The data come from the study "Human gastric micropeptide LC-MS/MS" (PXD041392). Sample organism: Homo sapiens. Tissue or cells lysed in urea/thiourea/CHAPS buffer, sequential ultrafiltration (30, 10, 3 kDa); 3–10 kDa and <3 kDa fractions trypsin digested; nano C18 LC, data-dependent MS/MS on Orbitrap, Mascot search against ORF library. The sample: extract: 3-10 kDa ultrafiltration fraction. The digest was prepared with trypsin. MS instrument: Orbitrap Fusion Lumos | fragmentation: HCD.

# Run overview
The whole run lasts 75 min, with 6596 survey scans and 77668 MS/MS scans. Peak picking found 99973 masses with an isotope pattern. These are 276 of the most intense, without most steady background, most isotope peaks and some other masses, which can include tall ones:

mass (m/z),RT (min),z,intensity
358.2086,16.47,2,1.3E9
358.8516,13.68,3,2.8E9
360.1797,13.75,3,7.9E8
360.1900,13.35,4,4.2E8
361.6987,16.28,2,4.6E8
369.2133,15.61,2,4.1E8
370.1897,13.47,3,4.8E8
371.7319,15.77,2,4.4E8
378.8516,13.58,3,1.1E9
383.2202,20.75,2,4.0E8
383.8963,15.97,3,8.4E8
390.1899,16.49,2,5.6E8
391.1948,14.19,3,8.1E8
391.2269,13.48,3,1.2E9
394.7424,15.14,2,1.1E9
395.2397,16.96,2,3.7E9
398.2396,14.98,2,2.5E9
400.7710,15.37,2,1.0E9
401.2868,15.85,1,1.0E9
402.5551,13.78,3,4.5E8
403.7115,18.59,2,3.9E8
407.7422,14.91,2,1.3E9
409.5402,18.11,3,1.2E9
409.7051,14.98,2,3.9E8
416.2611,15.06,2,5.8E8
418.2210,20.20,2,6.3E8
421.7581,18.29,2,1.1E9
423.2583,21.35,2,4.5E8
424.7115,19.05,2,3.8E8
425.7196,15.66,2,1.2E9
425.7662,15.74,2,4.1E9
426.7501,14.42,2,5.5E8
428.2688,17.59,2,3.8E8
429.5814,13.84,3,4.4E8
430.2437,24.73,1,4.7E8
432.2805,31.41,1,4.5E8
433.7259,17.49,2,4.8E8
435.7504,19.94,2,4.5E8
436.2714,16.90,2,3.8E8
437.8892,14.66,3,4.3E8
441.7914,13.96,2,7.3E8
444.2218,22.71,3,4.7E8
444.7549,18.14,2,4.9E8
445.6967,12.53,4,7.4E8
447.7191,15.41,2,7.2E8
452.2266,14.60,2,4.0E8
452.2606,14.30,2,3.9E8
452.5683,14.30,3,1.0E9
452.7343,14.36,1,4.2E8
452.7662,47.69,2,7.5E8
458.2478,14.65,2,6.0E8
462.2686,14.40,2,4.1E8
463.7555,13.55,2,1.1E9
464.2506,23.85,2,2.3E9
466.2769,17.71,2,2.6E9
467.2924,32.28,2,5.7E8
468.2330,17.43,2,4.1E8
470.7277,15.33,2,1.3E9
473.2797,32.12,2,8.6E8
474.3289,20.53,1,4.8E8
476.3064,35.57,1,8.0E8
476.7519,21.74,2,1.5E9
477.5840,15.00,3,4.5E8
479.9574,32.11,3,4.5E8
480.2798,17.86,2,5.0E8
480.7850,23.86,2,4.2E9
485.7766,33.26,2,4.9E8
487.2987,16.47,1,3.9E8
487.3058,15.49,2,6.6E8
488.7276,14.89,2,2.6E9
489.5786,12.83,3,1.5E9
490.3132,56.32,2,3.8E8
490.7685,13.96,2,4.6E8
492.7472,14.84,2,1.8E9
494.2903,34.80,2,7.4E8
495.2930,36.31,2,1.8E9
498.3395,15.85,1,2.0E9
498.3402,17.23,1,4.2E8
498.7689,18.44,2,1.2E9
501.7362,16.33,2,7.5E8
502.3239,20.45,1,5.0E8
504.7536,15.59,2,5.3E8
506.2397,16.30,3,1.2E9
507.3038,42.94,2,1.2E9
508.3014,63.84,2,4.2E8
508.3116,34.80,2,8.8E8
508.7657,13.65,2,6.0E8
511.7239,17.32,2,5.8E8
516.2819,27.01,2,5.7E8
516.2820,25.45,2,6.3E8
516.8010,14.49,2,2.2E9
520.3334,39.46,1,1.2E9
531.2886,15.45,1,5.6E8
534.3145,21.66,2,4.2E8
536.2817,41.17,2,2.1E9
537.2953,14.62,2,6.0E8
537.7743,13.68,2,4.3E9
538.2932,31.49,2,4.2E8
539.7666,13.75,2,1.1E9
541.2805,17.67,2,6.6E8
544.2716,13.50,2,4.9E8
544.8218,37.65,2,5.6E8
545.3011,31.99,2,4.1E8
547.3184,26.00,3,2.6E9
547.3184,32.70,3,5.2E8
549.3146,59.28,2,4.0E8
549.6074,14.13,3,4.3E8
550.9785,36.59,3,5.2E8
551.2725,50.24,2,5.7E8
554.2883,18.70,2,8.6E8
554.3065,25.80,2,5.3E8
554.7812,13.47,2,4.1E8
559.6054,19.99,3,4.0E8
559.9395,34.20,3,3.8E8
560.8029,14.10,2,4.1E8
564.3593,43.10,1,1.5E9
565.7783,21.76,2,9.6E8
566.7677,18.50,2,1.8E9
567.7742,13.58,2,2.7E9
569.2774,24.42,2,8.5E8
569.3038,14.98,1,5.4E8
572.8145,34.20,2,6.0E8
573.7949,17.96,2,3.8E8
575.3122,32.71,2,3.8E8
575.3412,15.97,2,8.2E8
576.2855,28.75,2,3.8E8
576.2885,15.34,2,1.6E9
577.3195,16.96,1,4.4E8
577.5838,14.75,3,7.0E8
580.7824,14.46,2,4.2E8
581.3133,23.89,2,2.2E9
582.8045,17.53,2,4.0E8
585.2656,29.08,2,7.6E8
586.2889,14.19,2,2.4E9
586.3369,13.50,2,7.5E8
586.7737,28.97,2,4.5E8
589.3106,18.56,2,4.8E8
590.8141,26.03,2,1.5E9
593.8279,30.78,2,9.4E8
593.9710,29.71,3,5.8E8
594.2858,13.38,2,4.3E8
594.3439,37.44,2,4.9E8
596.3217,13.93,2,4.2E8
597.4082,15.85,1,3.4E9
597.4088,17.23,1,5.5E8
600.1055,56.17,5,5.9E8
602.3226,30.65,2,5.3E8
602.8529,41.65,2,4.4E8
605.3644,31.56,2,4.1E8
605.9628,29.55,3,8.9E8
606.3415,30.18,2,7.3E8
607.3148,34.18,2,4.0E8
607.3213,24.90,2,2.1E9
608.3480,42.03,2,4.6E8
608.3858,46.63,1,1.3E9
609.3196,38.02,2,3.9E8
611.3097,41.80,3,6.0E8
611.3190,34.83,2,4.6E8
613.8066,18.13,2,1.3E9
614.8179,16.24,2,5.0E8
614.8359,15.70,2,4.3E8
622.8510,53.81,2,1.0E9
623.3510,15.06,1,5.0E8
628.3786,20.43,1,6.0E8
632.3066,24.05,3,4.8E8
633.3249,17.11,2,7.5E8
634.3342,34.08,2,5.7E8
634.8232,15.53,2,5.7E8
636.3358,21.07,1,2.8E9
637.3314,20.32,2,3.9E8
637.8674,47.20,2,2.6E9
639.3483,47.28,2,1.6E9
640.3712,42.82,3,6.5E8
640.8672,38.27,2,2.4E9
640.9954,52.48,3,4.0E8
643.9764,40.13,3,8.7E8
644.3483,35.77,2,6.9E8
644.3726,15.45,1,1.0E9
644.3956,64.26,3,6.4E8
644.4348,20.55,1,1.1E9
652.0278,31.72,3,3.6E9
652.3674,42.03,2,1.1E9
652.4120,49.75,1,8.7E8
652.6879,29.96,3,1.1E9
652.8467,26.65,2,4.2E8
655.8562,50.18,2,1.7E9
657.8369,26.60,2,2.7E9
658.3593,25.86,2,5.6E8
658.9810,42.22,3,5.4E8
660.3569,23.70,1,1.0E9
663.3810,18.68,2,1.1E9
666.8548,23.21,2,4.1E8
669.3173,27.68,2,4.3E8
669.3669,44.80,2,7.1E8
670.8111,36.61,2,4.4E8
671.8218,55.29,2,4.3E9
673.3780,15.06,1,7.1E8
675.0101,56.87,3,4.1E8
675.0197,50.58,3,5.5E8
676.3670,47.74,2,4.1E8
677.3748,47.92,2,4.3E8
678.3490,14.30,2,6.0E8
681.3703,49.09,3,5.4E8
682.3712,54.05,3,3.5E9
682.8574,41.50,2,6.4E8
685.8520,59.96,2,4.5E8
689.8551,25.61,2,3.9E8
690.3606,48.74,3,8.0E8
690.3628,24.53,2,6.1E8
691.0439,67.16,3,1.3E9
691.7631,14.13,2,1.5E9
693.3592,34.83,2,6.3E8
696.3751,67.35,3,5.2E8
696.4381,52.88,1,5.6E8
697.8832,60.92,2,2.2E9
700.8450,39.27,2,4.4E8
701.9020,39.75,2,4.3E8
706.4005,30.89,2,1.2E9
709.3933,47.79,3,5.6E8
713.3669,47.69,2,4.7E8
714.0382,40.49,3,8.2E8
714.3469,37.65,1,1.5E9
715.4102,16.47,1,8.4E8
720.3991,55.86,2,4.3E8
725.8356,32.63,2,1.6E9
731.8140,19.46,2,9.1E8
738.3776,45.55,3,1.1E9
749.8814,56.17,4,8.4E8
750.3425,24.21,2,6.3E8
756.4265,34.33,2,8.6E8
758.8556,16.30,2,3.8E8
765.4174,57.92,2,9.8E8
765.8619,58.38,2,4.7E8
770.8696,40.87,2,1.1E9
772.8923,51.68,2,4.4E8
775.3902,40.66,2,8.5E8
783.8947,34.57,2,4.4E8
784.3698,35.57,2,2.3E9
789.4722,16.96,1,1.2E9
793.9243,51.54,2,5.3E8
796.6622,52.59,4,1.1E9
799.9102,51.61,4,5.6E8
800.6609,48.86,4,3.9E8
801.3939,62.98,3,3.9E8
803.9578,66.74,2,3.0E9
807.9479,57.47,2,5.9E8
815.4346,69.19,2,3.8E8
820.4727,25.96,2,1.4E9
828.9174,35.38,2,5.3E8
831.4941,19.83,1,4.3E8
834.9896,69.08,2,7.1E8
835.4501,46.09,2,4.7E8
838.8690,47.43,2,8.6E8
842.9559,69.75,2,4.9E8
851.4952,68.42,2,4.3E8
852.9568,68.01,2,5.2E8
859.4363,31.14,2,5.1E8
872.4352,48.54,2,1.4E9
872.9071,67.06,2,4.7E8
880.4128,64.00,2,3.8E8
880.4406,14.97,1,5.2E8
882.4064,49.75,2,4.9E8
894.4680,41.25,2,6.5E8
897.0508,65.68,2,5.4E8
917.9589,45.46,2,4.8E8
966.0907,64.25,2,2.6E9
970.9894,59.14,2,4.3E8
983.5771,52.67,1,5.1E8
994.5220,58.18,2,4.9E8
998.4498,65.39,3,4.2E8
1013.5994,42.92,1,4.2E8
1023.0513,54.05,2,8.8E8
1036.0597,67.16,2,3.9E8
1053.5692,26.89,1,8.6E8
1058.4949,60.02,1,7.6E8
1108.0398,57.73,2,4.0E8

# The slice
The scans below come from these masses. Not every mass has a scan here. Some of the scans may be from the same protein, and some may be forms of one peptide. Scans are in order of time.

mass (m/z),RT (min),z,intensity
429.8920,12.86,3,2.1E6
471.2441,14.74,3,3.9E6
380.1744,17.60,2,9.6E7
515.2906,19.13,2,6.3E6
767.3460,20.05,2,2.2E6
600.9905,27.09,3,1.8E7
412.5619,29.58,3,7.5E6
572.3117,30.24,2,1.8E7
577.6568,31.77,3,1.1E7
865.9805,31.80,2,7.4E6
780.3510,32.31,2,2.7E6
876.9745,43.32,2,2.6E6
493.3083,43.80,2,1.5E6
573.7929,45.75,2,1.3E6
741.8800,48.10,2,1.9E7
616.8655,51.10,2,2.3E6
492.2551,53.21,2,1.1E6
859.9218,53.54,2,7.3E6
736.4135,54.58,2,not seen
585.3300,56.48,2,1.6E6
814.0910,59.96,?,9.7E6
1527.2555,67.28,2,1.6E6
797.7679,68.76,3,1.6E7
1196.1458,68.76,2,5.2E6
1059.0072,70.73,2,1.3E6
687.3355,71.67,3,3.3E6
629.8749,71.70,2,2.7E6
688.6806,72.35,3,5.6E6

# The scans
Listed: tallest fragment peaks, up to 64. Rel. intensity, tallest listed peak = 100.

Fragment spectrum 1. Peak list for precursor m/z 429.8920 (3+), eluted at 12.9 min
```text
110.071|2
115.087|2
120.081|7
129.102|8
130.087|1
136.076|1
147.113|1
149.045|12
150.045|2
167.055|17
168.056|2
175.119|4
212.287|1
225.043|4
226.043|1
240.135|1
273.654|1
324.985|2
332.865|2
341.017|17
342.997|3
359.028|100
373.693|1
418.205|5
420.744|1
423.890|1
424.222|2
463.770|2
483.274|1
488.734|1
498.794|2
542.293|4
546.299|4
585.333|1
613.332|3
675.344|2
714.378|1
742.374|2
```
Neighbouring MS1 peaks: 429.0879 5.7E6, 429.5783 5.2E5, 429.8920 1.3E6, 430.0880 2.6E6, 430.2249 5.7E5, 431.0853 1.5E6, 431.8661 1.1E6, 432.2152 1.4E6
Likeliest peptide: [+42.0106]-RITEAEKNER [speculative, 35%]
Peak assignments: 175.119 [y1], 418.205 [y3], 546.299 [y4], 273.654 [y4++], 675.344 [y5], 373.693 [y6++], 488.734 [y8++], 542.293 [b4], 613.332 [b5], 742.374 [b6], 585.333 [a5], 714.378 [a6], 423.890 [precursor-H2O+++], 424.222 [precursor-NH3+++]

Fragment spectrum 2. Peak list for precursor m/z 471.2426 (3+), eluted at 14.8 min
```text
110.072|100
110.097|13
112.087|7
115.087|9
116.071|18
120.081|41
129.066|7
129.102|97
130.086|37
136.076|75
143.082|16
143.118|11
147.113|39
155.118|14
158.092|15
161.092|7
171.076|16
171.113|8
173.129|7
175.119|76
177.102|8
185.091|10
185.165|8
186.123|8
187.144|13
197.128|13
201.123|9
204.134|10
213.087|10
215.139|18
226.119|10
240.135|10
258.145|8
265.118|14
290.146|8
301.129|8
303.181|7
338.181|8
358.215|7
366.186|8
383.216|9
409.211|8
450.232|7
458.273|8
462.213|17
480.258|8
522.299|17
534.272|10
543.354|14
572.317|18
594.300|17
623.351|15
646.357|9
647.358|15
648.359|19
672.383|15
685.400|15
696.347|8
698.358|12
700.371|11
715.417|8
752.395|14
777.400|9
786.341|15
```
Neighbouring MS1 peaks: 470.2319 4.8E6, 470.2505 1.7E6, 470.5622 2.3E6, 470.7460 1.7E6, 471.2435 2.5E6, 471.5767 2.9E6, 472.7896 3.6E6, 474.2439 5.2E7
Likeliest peptide: not identified

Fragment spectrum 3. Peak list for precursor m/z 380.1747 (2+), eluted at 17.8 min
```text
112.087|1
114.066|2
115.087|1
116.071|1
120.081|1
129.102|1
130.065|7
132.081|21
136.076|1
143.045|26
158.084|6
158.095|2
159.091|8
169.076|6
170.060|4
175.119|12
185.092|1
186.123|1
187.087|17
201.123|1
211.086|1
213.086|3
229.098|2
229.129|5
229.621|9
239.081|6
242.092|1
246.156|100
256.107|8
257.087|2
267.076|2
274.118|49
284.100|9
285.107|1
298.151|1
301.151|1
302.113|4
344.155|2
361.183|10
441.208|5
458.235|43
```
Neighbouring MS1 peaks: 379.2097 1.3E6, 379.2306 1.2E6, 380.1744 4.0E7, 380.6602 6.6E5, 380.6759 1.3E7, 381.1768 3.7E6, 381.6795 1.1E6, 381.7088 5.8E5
Likeliest peptide: [+26.0157]-MGSPEGR [fair, 75%]
Peak assignments: 175.119 [y1], 361.183 [y3], 458.235 [y4], 229.621 [y4++], 302.113 [b3], 158.095 [y1-NH3], 344.155 [y3-NH3], 441.208 [y4-NH3], 274.118 [a3], 112.087 [immonium R-NH3]

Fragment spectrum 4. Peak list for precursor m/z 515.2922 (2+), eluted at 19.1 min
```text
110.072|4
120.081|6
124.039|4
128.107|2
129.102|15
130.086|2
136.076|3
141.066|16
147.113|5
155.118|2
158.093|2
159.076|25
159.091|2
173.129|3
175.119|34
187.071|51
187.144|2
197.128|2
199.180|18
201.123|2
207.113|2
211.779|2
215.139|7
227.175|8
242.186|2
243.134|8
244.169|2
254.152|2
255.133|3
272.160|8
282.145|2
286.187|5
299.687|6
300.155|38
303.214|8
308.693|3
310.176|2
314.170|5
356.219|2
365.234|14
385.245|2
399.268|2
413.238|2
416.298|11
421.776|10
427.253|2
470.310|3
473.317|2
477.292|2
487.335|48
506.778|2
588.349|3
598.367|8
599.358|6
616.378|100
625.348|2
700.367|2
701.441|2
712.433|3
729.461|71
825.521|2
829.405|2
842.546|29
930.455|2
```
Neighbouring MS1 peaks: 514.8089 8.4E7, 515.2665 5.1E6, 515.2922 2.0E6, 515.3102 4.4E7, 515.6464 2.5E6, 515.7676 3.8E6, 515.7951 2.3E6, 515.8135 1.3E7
Likeliest peptide: NWIEALRK [good, 90%]
Peak assignments: 147.113 [y1], 303.214 [y2], 416.298 [y3], 487.335 [y4], 244.169 [y4++], 616.378 [y5], 308.693 [y5++], 729.461 [y6], 365.234 [y6++], 129.102 [y1-H2O], 130.086 [y1-NH3], 286.187 [y2-NH3], 399.268 [y3-NH3], 470.310 [y4-NH3], 598.367 [y5-H2O], 299.687 [y5-H2O++], 712.433 [y6-NH3], 506.778 [precursor-NH3++], 215.139 [int IE-CO], 243.134 [int IE], 314.170 [int IEA], 427.253 [int IEAL], 159.091 [immonium W]

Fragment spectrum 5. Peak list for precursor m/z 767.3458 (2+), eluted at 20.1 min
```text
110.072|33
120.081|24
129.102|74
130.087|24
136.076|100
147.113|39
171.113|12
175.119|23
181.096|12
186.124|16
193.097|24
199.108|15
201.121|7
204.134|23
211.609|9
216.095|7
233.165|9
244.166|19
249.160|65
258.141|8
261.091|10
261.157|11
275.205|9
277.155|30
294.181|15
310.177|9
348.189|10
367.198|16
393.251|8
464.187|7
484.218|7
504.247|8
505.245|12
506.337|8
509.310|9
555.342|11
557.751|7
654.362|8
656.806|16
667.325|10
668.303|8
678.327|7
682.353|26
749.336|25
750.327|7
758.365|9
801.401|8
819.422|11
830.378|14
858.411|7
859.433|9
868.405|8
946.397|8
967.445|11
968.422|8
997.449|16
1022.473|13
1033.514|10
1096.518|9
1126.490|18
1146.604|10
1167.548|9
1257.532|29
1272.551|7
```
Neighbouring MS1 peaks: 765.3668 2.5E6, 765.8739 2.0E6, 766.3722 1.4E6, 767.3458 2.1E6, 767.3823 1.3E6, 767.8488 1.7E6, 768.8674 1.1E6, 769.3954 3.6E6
Likeliest peptide: YLMEEDEDAYKK [firm, 99%]
Peak assignments: 147.113 [y1], 275.205 [y2], 509.310 [y4], 868.405 [y7], 997.449 [y8], 1126.490 [y9], 1257.532 [y10], 277.155 [b2], 129.102 [y1-H2O], 130.087 [y1-NH3], 249.160 [a2], 136.076 [immonium Y]

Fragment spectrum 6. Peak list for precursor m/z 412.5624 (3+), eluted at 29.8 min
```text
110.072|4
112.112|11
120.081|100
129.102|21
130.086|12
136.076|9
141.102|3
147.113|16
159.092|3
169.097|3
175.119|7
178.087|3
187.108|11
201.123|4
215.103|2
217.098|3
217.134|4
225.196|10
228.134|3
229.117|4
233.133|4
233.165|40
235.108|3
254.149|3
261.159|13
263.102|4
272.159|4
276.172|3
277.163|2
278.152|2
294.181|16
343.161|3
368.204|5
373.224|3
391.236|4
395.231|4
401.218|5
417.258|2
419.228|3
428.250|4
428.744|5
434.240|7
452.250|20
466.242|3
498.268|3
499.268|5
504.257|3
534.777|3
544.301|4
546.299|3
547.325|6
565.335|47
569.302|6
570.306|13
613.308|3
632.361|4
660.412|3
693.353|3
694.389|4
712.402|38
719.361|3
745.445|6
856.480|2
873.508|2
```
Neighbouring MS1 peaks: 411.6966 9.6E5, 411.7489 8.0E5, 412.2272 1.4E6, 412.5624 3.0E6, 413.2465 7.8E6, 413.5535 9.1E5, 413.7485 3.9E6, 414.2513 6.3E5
Likeliest peptide: FDVQLKDLEK isolated at M+1 [good, 90%]
Peak assignments: 147.113 [y1], 632.361 [y5], 745.445 [y6], 373.224 [y6++], 873.508 [y7], 544.301 [y9++], 263.102 [b2], 129.102 [y1-H2O], 130.086 [y1-NH3], 856.480 [y7-NH3], 428.250 [y7-H2O++], 428.744 [y7-NH3++], 235.108 [a2], 343.161 [int DVQ], 120.081 [immonium F]
Likely interfering peptide: IFIGTFK [z=2] - 261.159 [b2], 294.181 [y2], 395.231 [y3], 452.250 [y4], 565.335 [y5], 712.402 [y6]

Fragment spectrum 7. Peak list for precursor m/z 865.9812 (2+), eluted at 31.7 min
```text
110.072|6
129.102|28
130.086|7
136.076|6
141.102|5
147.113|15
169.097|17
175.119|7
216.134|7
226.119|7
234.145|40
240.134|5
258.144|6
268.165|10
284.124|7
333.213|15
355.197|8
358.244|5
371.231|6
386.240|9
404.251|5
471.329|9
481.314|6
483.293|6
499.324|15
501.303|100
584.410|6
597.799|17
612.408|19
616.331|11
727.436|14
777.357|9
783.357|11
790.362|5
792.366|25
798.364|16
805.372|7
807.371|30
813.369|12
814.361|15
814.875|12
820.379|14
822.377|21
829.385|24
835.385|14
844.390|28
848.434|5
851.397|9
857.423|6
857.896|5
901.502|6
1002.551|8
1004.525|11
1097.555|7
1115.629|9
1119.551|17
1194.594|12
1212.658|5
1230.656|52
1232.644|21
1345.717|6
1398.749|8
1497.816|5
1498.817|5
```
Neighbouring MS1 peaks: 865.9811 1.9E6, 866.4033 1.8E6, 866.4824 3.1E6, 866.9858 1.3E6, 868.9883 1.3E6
Likeliest peptide: KGSLLIDSSTIDPAVSK [firm, 99%]
Peak assignments: 147.113 [y1], 234.145 [y2], 333.213 [y3], 404.251 [y4], 501.303 [y5], 616.331 [y6], 1004.525 [y10], 1119.551 [y11], 1232.644 [y12], 1345.717 [y13], 386.240 [b4], 499.324 [b5], 612.408 [b6], 727.436 [b7], 901.502 [b9], 1002.551 [b10], 1115.629 [b11], 1230.656 [b12], 1398.749 [b14], 1497.816 [b15], 129.102 [y1-H2O], 130.086 [y1-NH3], 216.134 [y2-H2O], 483.293 [y5-H2O], 169.097 [b2-NH3], 481.314 [b5-H2O], 1212.658 [b12-H2O], 358.244 [a4], 471.329 [a5], 584.410 [a6], 240.134 [int GSL-H2O], 258.144 [int GSL], 268.165 [int PAV], 284.124 [int DPA], 355.197 [int PAVS], 371.231 [int GSLL], 1498.817 [b15 M+1]

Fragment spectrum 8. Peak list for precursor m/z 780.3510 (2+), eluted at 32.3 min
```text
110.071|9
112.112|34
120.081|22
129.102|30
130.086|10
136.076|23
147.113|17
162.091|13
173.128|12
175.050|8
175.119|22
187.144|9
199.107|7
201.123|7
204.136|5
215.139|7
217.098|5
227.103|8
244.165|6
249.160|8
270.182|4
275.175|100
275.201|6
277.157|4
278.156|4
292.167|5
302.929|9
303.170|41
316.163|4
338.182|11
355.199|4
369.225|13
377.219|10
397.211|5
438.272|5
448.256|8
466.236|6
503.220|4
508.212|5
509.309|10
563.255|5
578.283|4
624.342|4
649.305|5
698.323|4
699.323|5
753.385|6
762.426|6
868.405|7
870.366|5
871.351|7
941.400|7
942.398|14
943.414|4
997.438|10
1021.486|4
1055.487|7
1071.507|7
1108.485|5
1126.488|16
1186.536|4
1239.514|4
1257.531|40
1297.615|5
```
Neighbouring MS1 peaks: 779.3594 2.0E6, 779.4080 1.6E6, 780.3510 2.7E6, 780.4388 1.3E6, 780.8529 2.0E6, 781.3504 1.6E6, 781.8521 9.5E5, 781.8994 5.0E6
Relative to scan 5, the neutral mass is about 26.01 Da heavier. The peaks in common include scan 5's y1, y4, y7, y8, y9 and y10. Shifted by that mass: scan 5's b2 to 303.170.
Likeliest peptide: [+26.0157]-YLMEEDEDAYKK [fair, 75%]
Peak assignments: 147.113 [y1], 438.272 [y3], 509.309 [y4], 624.342 [y5], 753.385 [y6], 868.405 [y7], 997.438 [y8], 1126.488 [y9], 1257.531 [y10], 303.170 [b2], 563.255 [b4], 129.102 [y1-H2O], 130.086 [y1-NH3], 1108.485 [y9-H2O], 1239.514 [y10-H2O], 162.091 [a1], 275.175 [a2], 292.167 [int YK], 503.220 [int LMEE], 136.076 [immonium Y]

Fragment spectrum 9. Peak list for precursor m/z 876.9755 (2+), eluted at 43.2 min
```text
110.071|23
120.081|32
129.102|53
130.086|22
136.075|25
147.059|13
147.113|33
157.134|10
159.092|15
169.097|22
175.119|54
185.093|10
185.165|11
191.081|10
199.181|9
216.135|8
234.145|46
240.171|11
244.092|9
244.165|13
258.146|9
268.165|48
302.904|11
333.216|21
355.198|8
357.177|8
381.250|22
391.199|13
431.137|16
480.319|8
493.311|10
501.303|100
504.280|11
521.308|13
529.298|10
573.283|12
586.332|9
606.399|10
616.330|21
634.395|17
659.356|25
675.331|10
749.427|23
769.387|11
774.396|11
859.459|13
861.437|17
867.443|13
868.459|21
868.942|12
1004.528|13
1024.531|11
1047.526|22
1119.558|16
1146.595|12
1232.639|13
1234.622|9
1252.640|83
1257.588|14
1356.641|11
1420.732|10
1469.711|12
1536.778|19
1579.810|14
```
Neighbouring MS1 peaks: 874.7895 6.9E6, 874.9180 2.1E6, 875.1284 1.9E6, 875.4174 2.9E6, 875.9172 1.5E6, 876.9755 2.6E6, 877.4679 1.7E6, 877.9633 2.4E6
Likeliest peptide: none found

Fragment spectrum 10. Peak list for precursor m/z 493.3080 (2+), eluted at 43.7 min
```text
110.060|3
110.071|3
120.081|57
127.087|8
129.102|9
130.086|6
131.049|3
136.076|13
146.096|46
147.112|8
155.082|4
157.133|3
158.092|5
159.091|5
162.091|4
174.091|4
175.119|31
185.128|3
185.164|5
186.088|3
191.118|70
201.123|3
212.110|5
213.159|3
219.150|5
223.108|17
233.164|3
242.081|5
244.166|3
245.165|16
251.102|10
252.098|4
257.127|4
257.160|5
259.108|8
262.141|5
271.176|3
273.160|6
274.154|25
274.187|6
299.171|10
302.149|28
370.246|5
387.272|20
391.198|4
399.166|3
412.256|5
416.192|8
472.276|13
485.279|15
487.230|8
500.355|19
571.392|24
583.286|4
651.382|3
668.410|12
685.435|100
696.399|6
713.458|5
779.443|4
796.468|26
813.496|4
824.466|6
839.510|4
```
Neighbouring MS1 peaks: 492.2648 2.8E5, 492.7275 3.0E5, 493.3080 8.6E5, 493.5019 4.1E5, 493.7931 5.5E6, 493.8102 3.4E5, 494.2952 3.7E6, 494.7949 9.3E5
Likeliest peptide: [+26.0157]-FVIKPIDK [tentative, 50%]
Peak assignments: 147.112 [y1], 262.141 [y2], 472.276 [y4], 713.458 [y6], 174.091 [b1], 273.160 [b2], 839.510 [b7], 129.102 [y1-H2O], 130.086 [y1-NH3], 146.096 [a1], 245.165 [a2], 120.081 [immonium F]

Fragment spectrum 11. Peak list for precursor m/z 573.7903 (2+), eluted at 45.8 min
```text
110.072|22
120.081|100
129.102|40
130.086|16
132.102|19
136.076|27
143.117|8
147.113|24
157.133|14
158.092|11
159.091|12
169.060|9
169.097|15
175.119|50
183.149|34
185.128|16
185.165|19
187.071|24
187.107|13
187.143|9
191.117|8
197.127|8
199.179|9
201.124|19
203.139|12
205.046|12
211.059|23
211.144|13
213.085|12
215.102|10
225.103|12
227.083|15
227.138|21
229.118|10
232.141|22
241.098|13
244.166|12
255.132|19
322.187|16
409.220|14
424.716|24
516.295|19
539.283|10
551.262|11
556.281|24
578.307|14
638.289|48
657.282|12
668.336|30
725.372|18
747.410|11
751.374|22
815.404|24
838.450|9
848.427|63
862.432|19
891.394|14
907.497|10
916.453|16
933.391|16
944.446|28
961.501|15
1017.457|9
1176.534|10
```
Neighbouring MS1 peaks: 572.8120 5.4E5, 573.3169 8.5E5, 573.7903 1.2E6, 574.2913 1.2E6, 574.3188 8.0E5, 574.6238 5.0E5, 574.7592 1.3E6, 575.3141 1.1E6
Likeliest peptide: [+26.0157]-QRIDEFEAL [tentative, 55%]
Peak assignments: 132.102 [y1], 203.139 [y2], 668.336 [b5], 815.404 [b6], 944.446 [b7], 185.128 [y2-H2O], 916.453 [a7], 120.081 [immonium F]

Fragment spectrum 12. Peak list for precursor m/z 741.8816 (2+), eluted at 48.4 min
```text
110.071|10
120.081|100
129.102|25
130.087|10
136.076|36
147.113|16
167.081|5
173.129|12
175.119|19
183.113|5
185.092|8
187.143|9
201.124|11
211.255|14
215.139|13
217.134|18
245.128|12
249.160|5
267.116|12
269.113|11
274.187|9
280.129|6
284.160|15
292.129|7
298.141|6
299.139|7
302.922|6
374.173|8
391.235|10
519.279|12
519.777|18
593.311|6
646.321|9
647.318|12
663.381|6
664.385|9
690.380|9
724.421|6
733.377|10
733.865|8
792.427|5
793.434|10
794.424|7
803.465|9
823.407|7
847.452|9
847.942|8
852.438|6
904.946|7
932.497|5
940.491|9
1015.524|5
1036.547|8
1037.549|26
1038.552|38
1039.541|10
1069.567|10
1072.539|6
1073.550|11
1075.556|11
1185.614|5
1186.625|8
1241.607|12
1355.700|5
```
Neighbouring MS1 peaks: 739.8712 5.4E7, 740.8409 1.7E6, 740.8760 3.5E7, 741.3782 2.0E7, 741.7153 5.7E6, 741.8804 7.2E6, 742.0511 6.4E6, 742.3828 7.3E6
Likeliest peptide: QLGDHELSLSEVR [good, 90%]
Peak assignments: 175.119 [y1], 274.187 [y2], 690.380 [y6], 803.465 [y7], 932.497 [y8], 1069.567 [y9], 1241.607 [y11], 646.321 [b12-NH3++], 733.377 [precursor-NH3++], 110.071 [immonium H]

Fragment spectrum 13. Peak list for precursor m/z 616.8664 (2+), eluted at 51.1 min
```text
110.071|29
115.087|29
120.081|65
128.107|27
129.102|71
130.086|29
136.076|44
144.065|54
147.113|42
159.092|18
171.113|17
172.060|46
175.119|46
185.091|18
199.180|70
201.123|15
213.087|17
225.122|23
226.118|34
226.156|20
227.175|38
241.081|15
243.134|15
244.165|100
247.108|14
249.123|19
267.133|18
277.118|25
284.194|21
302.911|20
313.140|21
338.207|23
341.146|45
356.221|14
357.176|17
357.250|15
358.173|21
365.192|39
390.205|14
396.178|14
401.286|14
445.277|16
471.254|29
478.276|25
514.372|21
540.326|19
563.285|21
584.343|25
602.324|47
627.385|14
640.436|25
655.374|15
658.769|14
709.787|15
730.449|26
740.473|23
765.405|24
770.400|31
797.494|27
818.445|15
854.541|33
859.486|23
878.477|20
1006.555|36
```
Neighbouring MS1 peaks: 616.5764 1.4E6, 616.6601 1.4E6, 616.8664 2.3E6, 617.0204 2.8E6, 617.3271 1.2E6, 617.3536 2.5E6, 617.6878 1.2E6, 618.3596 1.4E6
Likeliest peptide: ILFEITAGALGK [good, 90%]
Peak assignments: 147.113 [y1], 445.277 [y5], 730.449 [y8], 859.486 [y9], 1006.555 [y10], 227.175 [b2], 129.102 [y1-H2O], 130.086 [y1-NH3], 199.180 [a2], 120.081 [immonium F]

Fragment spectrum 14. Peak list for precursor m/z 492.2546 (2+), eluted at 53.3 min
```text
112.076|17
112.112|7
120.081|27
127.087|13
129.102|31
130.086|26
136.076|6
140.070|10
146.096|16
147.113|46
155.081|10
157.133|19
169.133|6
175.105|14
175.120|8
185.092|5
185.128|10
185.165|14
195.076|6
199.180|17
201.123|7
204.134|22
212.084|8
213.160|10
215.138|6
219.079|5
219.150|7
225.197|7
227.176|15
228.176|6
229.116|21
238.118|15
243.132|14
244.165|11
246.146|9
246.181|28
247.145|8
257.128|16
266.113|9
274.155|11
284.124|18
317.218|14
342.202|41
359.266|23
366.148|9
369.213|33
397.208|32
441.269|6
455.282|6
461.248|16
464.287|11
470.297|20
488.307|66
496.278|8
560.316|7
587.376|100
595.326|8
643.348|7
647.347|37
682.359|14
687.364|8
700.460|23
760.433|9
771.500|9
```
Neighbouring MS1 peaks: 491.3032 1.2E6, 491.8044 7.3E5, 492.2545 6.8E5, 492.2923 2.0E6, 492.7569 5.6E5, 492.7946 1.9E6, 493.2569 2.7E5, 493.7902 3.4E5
Likeliest peptide: [+26.0157]-QFSMFLGK [good, 90%]
Peak assignments: 147.113 [y1], 204.134 [y2], 317.218 [y3], 464.287 [y4], 595.326 [y5], 682.359 [y6], 155.081 [b1], 129.102 [y1-H2O], 130.086 [y1-NH3], 127.087 [a1], 274.155 [a2], 120.081 [immonium F]

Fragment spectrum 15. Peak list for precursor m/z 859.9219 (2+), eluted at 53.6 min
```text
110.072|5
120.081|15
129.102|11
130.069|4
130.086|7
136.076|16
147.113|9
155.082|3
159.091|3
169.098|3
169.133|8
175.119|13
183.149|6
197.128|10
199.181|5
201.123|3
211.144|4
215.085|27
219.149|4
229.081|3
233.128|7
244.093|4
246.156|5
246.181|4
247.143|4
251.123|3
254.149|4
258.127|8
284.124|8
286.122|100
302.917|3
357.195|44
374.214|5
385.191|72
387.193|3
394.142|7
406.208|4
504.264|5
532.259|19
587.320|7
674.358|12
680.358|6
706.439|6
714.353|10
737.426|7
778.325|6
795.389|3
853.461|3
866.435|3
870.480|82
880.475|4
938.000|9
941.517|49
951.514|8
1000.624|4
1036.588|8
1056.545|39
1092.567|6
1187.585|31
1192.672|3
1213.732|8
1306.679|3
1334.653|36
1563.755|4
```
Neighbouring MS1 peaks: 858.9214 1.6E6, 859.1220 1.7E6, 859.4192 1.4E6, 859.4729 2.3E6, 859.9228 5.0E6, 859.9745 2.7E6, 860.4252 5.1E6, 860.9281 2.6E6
Likeliest peptide: [+26.0157]-MGAVFMDAPVSGGVGAAR [good, 90%]
Peak assignments: 175.119 [y1], 246.156 [y2], 374.214 [y4], 587.320 [y7], 674.358 [y8], 870.480 [y10], 941.517 [y11], 1056.545 [y12], 1187.585 [y13], 1334.653 [y14], 215.085 [b2], 286.122 [b3], 385.191 [b4], 532.259 [b5], 778.325 [b7], 853.461 [y10-NH3], 130.069 [a1], 258.127 [a3], 357.195 [a4], 504.264 [a5], 169.098 [int AP], 169.133 [int PV-CO], 197.128 [int PV], 219.149 [int VF-CO], 247.143 [int VF], 284.124 [int DAP], 394.142 [int FMD], 120.081 [immonium F]

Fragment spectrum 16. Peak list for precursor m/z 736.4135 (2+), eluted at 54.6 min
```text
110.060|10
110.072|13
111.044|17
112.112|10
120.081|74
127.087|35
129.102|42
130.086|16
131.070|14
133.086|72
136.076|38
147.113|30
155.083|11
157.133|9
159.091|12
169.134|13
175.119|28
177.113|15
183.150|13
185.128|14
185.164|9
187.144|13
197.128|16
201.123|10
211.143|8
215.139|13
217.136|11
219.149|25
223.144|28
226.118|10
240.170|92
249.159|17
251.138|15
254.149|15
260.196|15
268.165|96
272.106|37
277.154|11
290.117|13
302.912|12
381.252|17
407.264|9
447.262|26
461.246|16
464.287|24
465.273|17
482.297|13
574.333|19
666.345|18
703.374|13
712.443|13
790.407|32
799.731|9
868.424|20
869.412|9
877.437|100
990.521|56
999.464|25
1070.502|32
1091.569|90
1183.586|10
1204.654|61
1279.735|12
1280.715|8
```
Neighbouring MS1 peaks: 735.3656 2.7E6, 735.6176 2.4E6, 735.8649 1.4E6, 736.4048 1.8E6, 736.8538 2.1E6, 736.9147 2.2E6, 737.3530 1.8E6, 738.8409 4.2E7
Likeliest peptide: [+26.0157]-QLLTLSSELSQAR [good, 85%]
Peak assignments: 175.119 [y1], 461.246 [y4], 574.333 [y5], 703.374 [y6], 790.407 [y7], 877.437 [y8], 990.521 [y9], 1091.569 [y10], 1204.654 [y11], 155.083 [b1], 268.165 [b2], 381.252 [b3], 482.297 [b4], 251.138 [b2-NH3], 464.287 [b4-H2O], 465.273 [b4-NH3], 127.087 [a1], 240.170 [a2], 187.144 [int LT-CO], 197.128 [int LT-H2O], 201.123 [int LS], 215.139 [int LT]

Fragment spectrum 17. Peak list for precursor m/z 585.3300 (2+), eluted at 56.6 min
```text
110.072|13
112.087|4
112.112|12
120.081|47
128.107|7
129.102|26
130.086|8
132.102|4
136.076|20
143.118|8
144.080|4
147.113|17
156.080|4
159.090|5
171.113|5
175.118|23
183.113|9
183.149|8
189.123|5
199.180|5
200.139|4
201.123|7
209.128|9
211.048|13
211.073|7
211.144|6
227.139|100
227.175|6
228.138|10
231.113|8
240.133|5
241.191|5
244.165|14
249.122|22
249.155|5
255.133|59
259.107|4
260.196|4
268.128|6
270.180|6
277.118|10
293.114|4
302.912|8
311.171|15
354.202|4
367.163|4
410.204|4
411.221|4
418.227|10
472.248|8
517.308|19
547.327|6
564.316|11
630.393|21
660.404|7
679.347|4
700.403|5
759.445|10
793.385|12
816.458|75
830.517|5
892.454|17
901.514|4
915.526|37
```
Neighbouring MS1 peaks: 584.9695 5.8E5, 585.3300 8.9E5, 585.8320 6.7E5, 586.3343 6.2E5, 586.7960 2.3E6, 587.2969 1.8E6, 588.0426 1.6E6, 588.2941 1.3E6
Likeliest peptide: [+26.0157]-DLVGELGTALR [good, 85%]
Peak assignments: 175.118 [y1], 517.308 [y5], 630.393 [y6], 759.445 [y7], 816.458 [y8], 915.526 [y9], 255.133 [b2], 354.202 [b3], 411.221 [b4], 227.139 [a2], 143.118 [int LG-CO], 171.113 [int LG], 270.180 [int LVG], 112.087 [immonium R-NH3]

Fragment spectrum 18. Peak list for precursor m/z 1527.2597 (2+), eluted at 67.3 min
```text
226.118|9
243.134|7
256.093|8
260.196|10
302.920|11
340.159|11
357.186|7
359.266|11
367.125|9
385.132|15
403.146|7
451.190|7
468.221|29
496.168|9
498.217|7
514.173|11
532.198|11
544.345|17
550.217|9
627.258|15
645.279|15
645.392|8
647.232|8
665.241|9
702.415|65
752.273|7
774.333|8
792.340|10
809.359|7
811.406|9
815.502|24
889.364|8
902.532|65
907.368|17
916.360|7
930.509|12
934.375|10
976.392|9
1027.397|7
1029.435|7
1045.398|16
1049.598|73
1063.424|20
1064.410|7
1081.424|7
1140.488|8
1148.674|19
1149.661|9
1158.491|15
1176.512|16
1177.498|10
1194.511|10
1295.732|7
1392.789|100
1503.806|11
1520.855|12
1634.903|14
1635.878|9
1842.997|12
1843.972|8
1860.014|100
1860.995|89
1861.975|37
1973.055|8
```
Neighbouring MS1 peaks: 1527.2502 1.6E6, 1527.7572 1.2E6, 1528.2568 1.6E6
Likeliest peptide: LEDGTEFDSSLPQNQPFVFSLGTGQVIK [firm, 99%]
Peak assignments: 260.196 [y2], 359.266 [y3], 544.345 [y5], 645.392 [y6], 702.415 [y7], 815.502 [y8], 902.532 [y9], 1049.598 [y10], 1148.674 [y11], 1295.732 [y12], 1392.789 [y13], 1520.855 [y14], 1634.903 [y15], 1860.014 [y17], 930.509 [y17++], 243.134 [b2], 645.279 [b6], 792.340 [b7], 907.368 [b8], 1081.424 [b10], 1194.511 [b11], 1503.806 [y14-NH3], 1842.997 [y17-NH3], 498.217 [b5-H2O], 627.258 [b6-H2O], 774.333 [b7-H2O], 889.364 [b8-H2O], 976.392 [b9-H2O], 1063.424 [b10-H2O], 1176.512 [b11-H2O], 226.118 [int PQ], 340.159 [int PQN], 403.146 [int EDGT], 468.221 [int PQNQ]

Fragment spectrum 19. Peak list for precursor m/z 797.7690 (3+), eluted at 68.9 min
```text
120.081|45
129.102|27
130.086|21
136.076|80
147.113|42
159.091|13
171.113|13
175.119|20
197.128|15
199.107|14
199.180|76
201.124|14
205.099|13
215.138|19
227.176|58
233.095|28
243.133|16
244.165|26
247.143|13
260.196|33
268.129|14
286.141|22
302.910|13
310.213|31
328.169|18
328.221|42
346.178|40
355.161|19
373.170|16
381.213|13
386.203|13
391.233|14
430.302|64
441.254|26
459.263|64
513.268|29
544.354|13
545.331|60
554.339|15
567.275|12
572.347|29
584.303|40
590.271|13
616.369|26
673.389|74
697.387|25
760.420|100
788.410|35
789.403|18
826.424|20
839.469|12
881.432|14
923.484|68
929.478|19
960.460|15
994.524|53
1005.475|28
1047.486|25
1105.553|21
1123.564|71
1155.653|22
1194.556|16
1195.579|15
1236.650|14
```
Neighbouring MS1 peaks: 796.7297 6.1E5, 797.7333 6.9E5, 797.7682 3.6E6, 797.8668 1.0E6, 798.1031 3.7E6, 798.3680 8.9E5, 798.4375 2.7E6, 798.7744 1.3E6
Likeliest peptide: IITMLPTSINAIEAYSGAN[+0.9840]GILK [firm, 99%]
Peak assignments: 147.113 [y1], 260.196 [y2], 430.302 [y4], 545.331 [y5], 616.369 [y6], 673.389 [y7], 760.420 [y8], 923.484 [y9], 994.524 [y10], 1123.564 [y11], 1236.650 [y12], 227.176 [b2], 328.221 [b3], 459.263 [b4], 572.347 [b5], 1155.653 [b11], 129.102 [y1-H2O], 130.086 [y1-NH3], 1105.553 [y11-H2O], 310.213 [b3-H2O], 441.254 [b4-H2O], 554.339 [b5-H2O], 839.469 [b8-H2O], 199.180 [a2], 544.354 [a5], 171.113 [int GI], 197.128 [int IT-H2O], 199.107 [int PT], 201.124 [int SI], 205.099 [int TM-CO], 215.138 [int IT], 233.095 [int TM], 243.133 [int IE], 268.129 [int PTS-H2O], 286.141 [int PTS], 328.169 [int ITM-H2O], 346.178 [int ITM], 386.203 [int SINA], 513.268 [int PTSIN], 584.303 [int PTSINA], 136.076 [immonium Y]

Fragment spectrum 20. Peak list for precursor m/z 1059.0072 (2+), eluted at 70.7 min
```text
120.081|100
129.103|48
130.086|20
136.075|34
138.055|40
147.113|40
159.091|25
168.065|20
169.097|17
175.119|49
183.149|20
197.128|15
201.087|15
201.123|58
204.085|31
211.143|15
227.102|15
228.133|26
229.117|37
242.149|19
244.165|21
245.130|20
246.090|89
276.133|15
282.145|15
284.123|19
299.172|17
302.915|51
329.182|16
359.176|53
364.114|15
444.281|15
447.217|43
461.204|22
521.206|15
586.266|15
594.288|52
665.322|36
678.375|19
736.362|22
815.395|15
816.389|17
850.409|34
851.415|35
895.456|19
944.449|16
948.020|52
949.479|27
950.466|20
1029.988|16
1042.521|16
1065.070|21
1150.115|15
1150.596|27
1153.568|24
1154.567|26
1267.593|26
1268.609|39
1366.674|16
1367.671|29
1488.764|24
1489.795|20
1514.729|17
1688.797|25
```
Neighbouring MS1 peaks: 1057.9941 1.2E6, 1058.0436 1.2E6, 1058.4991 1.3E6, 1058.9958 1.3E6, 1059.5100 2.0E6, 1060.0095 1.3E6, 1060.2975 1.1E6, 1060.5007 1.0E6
Likeliest peptide: MNLASSFVNGFVNAAFGQDK [firm, 99%]
Peak assignments: 147.113 [y1], 447.217 [y4], 594.288 [y5], 665.322 [y6], 736.362 [y7], 949.479 [y9], 1153.568 [y11], 1366.674 [y13], 246.090 [b2], 359.176 [b3], 850.409 [b8], 1267.593 [b12], 129.103 [y1-H2O], 130.086 [y1-NH3], 586.266 [b6-H2O], 276.133 [int AFG], 299.172 [int NLA], 120.081 [immonium F], 851.415 [b8 M+1], 1154.567 [y11 M+1]

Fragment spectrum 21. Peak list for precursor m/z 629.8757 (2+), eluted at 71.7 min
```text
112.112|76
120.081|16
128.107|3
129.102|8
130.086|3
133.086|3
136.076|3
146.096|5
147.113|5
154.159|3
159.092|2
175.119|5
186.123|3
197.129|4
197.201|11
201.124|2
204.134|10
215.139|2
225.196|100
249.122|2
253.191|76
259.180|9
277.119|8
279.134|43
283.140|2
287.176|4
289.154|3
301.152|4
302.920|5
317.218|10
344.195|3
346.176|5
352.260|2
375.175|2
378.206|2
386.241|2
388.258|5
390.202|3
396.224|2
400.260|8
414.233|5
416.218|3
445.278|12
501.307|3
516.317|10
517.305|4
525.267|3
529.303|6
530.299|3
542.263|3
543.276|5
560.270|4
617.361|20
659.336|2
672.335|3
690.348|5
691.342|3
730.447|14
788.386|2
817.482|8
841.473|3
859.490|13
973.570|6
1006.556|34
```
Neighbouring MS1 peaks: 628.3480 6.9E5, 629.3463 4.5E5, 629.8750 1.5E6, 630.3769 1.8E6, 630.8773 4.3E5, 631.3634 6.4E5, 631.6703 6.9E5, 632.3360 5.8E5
Against scan 13, this peptide measures about 26.02 Da heavier. The peaks in common include scan 13's y1, y5, y8, y9 and y10. Shifted by that mass: scan 13's b2 to 253.191.
Likeliest peptide: [+26.0157]-ILFEITAGALGK [good, 85%]
Peak assignments: 147.113 [y1], 204.134 [y2], 317.218 [y3], 388.258 [y4], 445.278 [y5], 516.317 [y6], 617.361 [y7], 730.447 [y8], 859.490 [y9], 1006.556 [y10], 253.191 [b2], 400.260 [b3], 529.303 [b4], 129.102 [y1-H2O], 130.086 [y1-NH3], 186.123 [y2-H2O], 841.473 [y9-H2O], 112.112 [a1], 225.196 [a2], 501.307 [a4], 197.129 [int IT-H2O], 215.139 [int IT], 249.122 [int FE-CO], 277.119 [int FE], 301.152 [int TAGA], 390.202 [int LFE], 120.081 [immonium F]

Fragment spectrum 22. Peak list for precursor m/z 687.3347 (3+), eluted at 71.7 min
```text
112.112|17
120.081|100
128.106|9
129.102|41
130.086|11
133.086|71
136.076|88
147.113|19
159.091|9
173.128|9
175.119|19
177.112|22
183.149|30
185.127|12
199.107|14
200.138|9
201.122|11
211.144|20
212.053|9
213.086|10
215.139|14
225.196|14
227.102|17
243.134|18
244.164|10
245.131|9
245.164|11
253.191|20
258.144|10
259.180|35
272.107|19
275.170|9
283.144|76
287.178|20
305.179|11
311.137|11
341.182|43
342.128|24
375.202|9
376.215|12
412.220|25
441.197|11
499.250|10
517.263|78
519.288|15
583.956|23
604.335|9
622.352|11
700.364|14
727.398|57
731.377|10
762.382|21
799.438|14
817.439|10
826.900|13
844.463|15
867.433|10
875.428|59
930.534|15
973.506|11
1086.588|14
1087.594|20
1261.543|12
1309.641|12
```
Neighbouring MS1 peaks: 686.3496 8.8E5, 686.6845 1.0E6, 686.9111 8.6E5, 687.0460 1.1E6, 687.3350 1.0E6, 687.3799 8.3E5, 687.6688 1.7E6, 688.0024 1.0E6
Likeliest peptide: not identified

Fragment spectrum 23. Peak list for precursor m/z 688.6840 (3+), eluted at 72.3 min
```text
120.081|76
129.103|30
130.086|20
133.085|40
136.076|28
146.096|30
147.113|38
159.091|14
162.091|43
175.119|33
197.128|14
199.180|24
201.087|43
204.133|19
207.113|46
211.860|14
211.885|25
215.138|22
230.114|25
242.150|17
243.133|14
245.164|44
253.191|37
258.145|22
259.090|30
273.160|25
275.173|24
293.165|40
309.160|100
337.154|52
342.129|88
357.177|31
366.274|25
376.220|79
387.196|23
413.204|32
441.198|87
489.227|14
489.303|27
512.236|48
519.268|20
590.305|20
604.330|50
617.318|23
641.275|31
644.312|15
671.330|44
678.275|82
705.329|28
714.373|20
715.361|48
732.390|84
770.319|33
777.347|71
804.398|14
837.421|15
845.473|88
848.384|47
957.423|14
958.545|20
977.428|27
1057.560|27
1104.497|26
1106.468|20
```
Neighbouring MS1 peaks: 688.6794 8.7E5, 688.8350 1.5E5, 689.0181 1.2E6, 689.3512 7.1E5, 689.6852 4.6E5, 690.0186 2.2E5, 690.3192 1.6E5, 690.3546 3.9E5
Likeliest peptide: [+26.0157]-FYPEDVAEELIQDITQK [fair, 80%]
Peak assignments: 147.113 [y1], 275.173 [y2], 376.220 [y3], 489.303 [y4], 604.330 [y5], 732.390 [y6], 845.473 [y7], 337.154 [b2], 678.275 [b5], 777.347 [b6], 848.384 [b7], 977.428 [b8], 1106.468 [b9], 129.103 [y1-H2O], 130.086 [y1-NH3], 258.145 [y2-NH3], 714.373 [y6-H2O], 715.361 [y6-NH3], 146.096 [a1], 309.160 [a2], 197.128 [int IT-H2O], 201.087 [int AE], 215.138 [int IT], 230.114 [int TQ], 242.150 [int IQ], 243.133 [int EL], 259.090 [int EE], 342.129 [int PED], 357.177 [int IQD], 441.198 [int PEDV], 512.236 [int PEDVA], 641.275 [int PEDVAE], 120.081 [immonium F], 136.076 [immonium Y]

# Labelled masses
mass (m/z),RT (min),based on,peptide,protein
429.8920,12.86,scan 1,[+42.0106]-RITEAEKNER (only a guess),"EZR, if the peptide is right"
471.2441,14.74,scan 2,unassigned,-
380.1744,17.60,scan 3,[+26.0157]-MGSPEGR (uncertain),"OPLAH, if the peptide is right"
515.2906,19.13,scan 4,NWIEALRK,-
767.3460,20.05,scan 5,YLMEEDEDAYKK,RPL5
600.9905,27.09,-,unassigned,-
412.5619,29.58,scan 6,FDVQLKDLEK isolated at M+1,RPS15A
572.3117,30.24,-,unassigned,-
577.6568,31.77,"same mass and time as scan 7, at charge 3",KGSLLIDSSTIDPAVSK,HIBADH
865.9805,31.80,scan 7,KGSLLIDSSTIDPAVSK,HIBADH
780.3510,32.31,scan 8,[+26.0157]-YLMEEDEDAYKK (uncertain),"RPL5, if the peptide is right"
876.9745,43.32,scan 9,unassigned,-
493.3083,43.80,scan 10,[+26.0157]-FVIKPIDK (uncertain),"EZR (or a close relative), if the peptide is right"
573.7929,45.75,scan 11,[+26.0157]-QRIDEFEAL (uncertain),"EZR, if the peptide is right"
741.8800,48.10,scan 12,QLGDHELSLSEVR,DNAJC3
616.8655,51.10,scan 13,ILFEITAGALGK,CHMP3
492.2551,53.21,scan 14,[+26.0157]-QFSMFLGK,GSTM3
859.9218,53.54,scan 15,[+26.0157]-MGAVFMDAPVSGGVGAAR,HIBADH
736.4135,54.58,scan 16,[+26.0157]-QLLTLSSELSQAR,EZR
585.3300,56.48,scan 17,[+26.0157]-DLVGELGTALR,FUCA1
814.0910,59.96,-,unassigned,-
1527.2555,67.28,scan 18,LEDGTEFDSSLPQNQPFVFSLGTGQVIK,FKBP2
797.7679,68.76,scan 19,IITMLPTSINAIEAYSGAN[+0.9840]GILK,HIBADH
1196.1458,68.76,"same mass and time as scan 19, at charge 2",IITMLPTSINAIEAYSGAN[+0.9840]GILK,HIBADH
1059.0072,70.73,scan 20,MNLASSFVNGFVNAAFGQDK,PSMD2
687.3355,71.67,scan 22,unassigned,-
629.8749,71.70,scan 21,[+26.0157]-ILFEITAGALGK,CHMP3
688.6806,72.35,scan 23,[+26.0157]-FYPEDVAEELIQDITQK (uncertain),"EZR, if the peptide is right"

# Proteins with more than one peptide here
- Scans 7, 15 and 19: 3 peptides of 3-hydroxyisobutyrate dehydrogenase, mitochondrial (HIBADH, P31937). These scans cover residues 99-121, 125-141 and 150-167 of its 336 residues.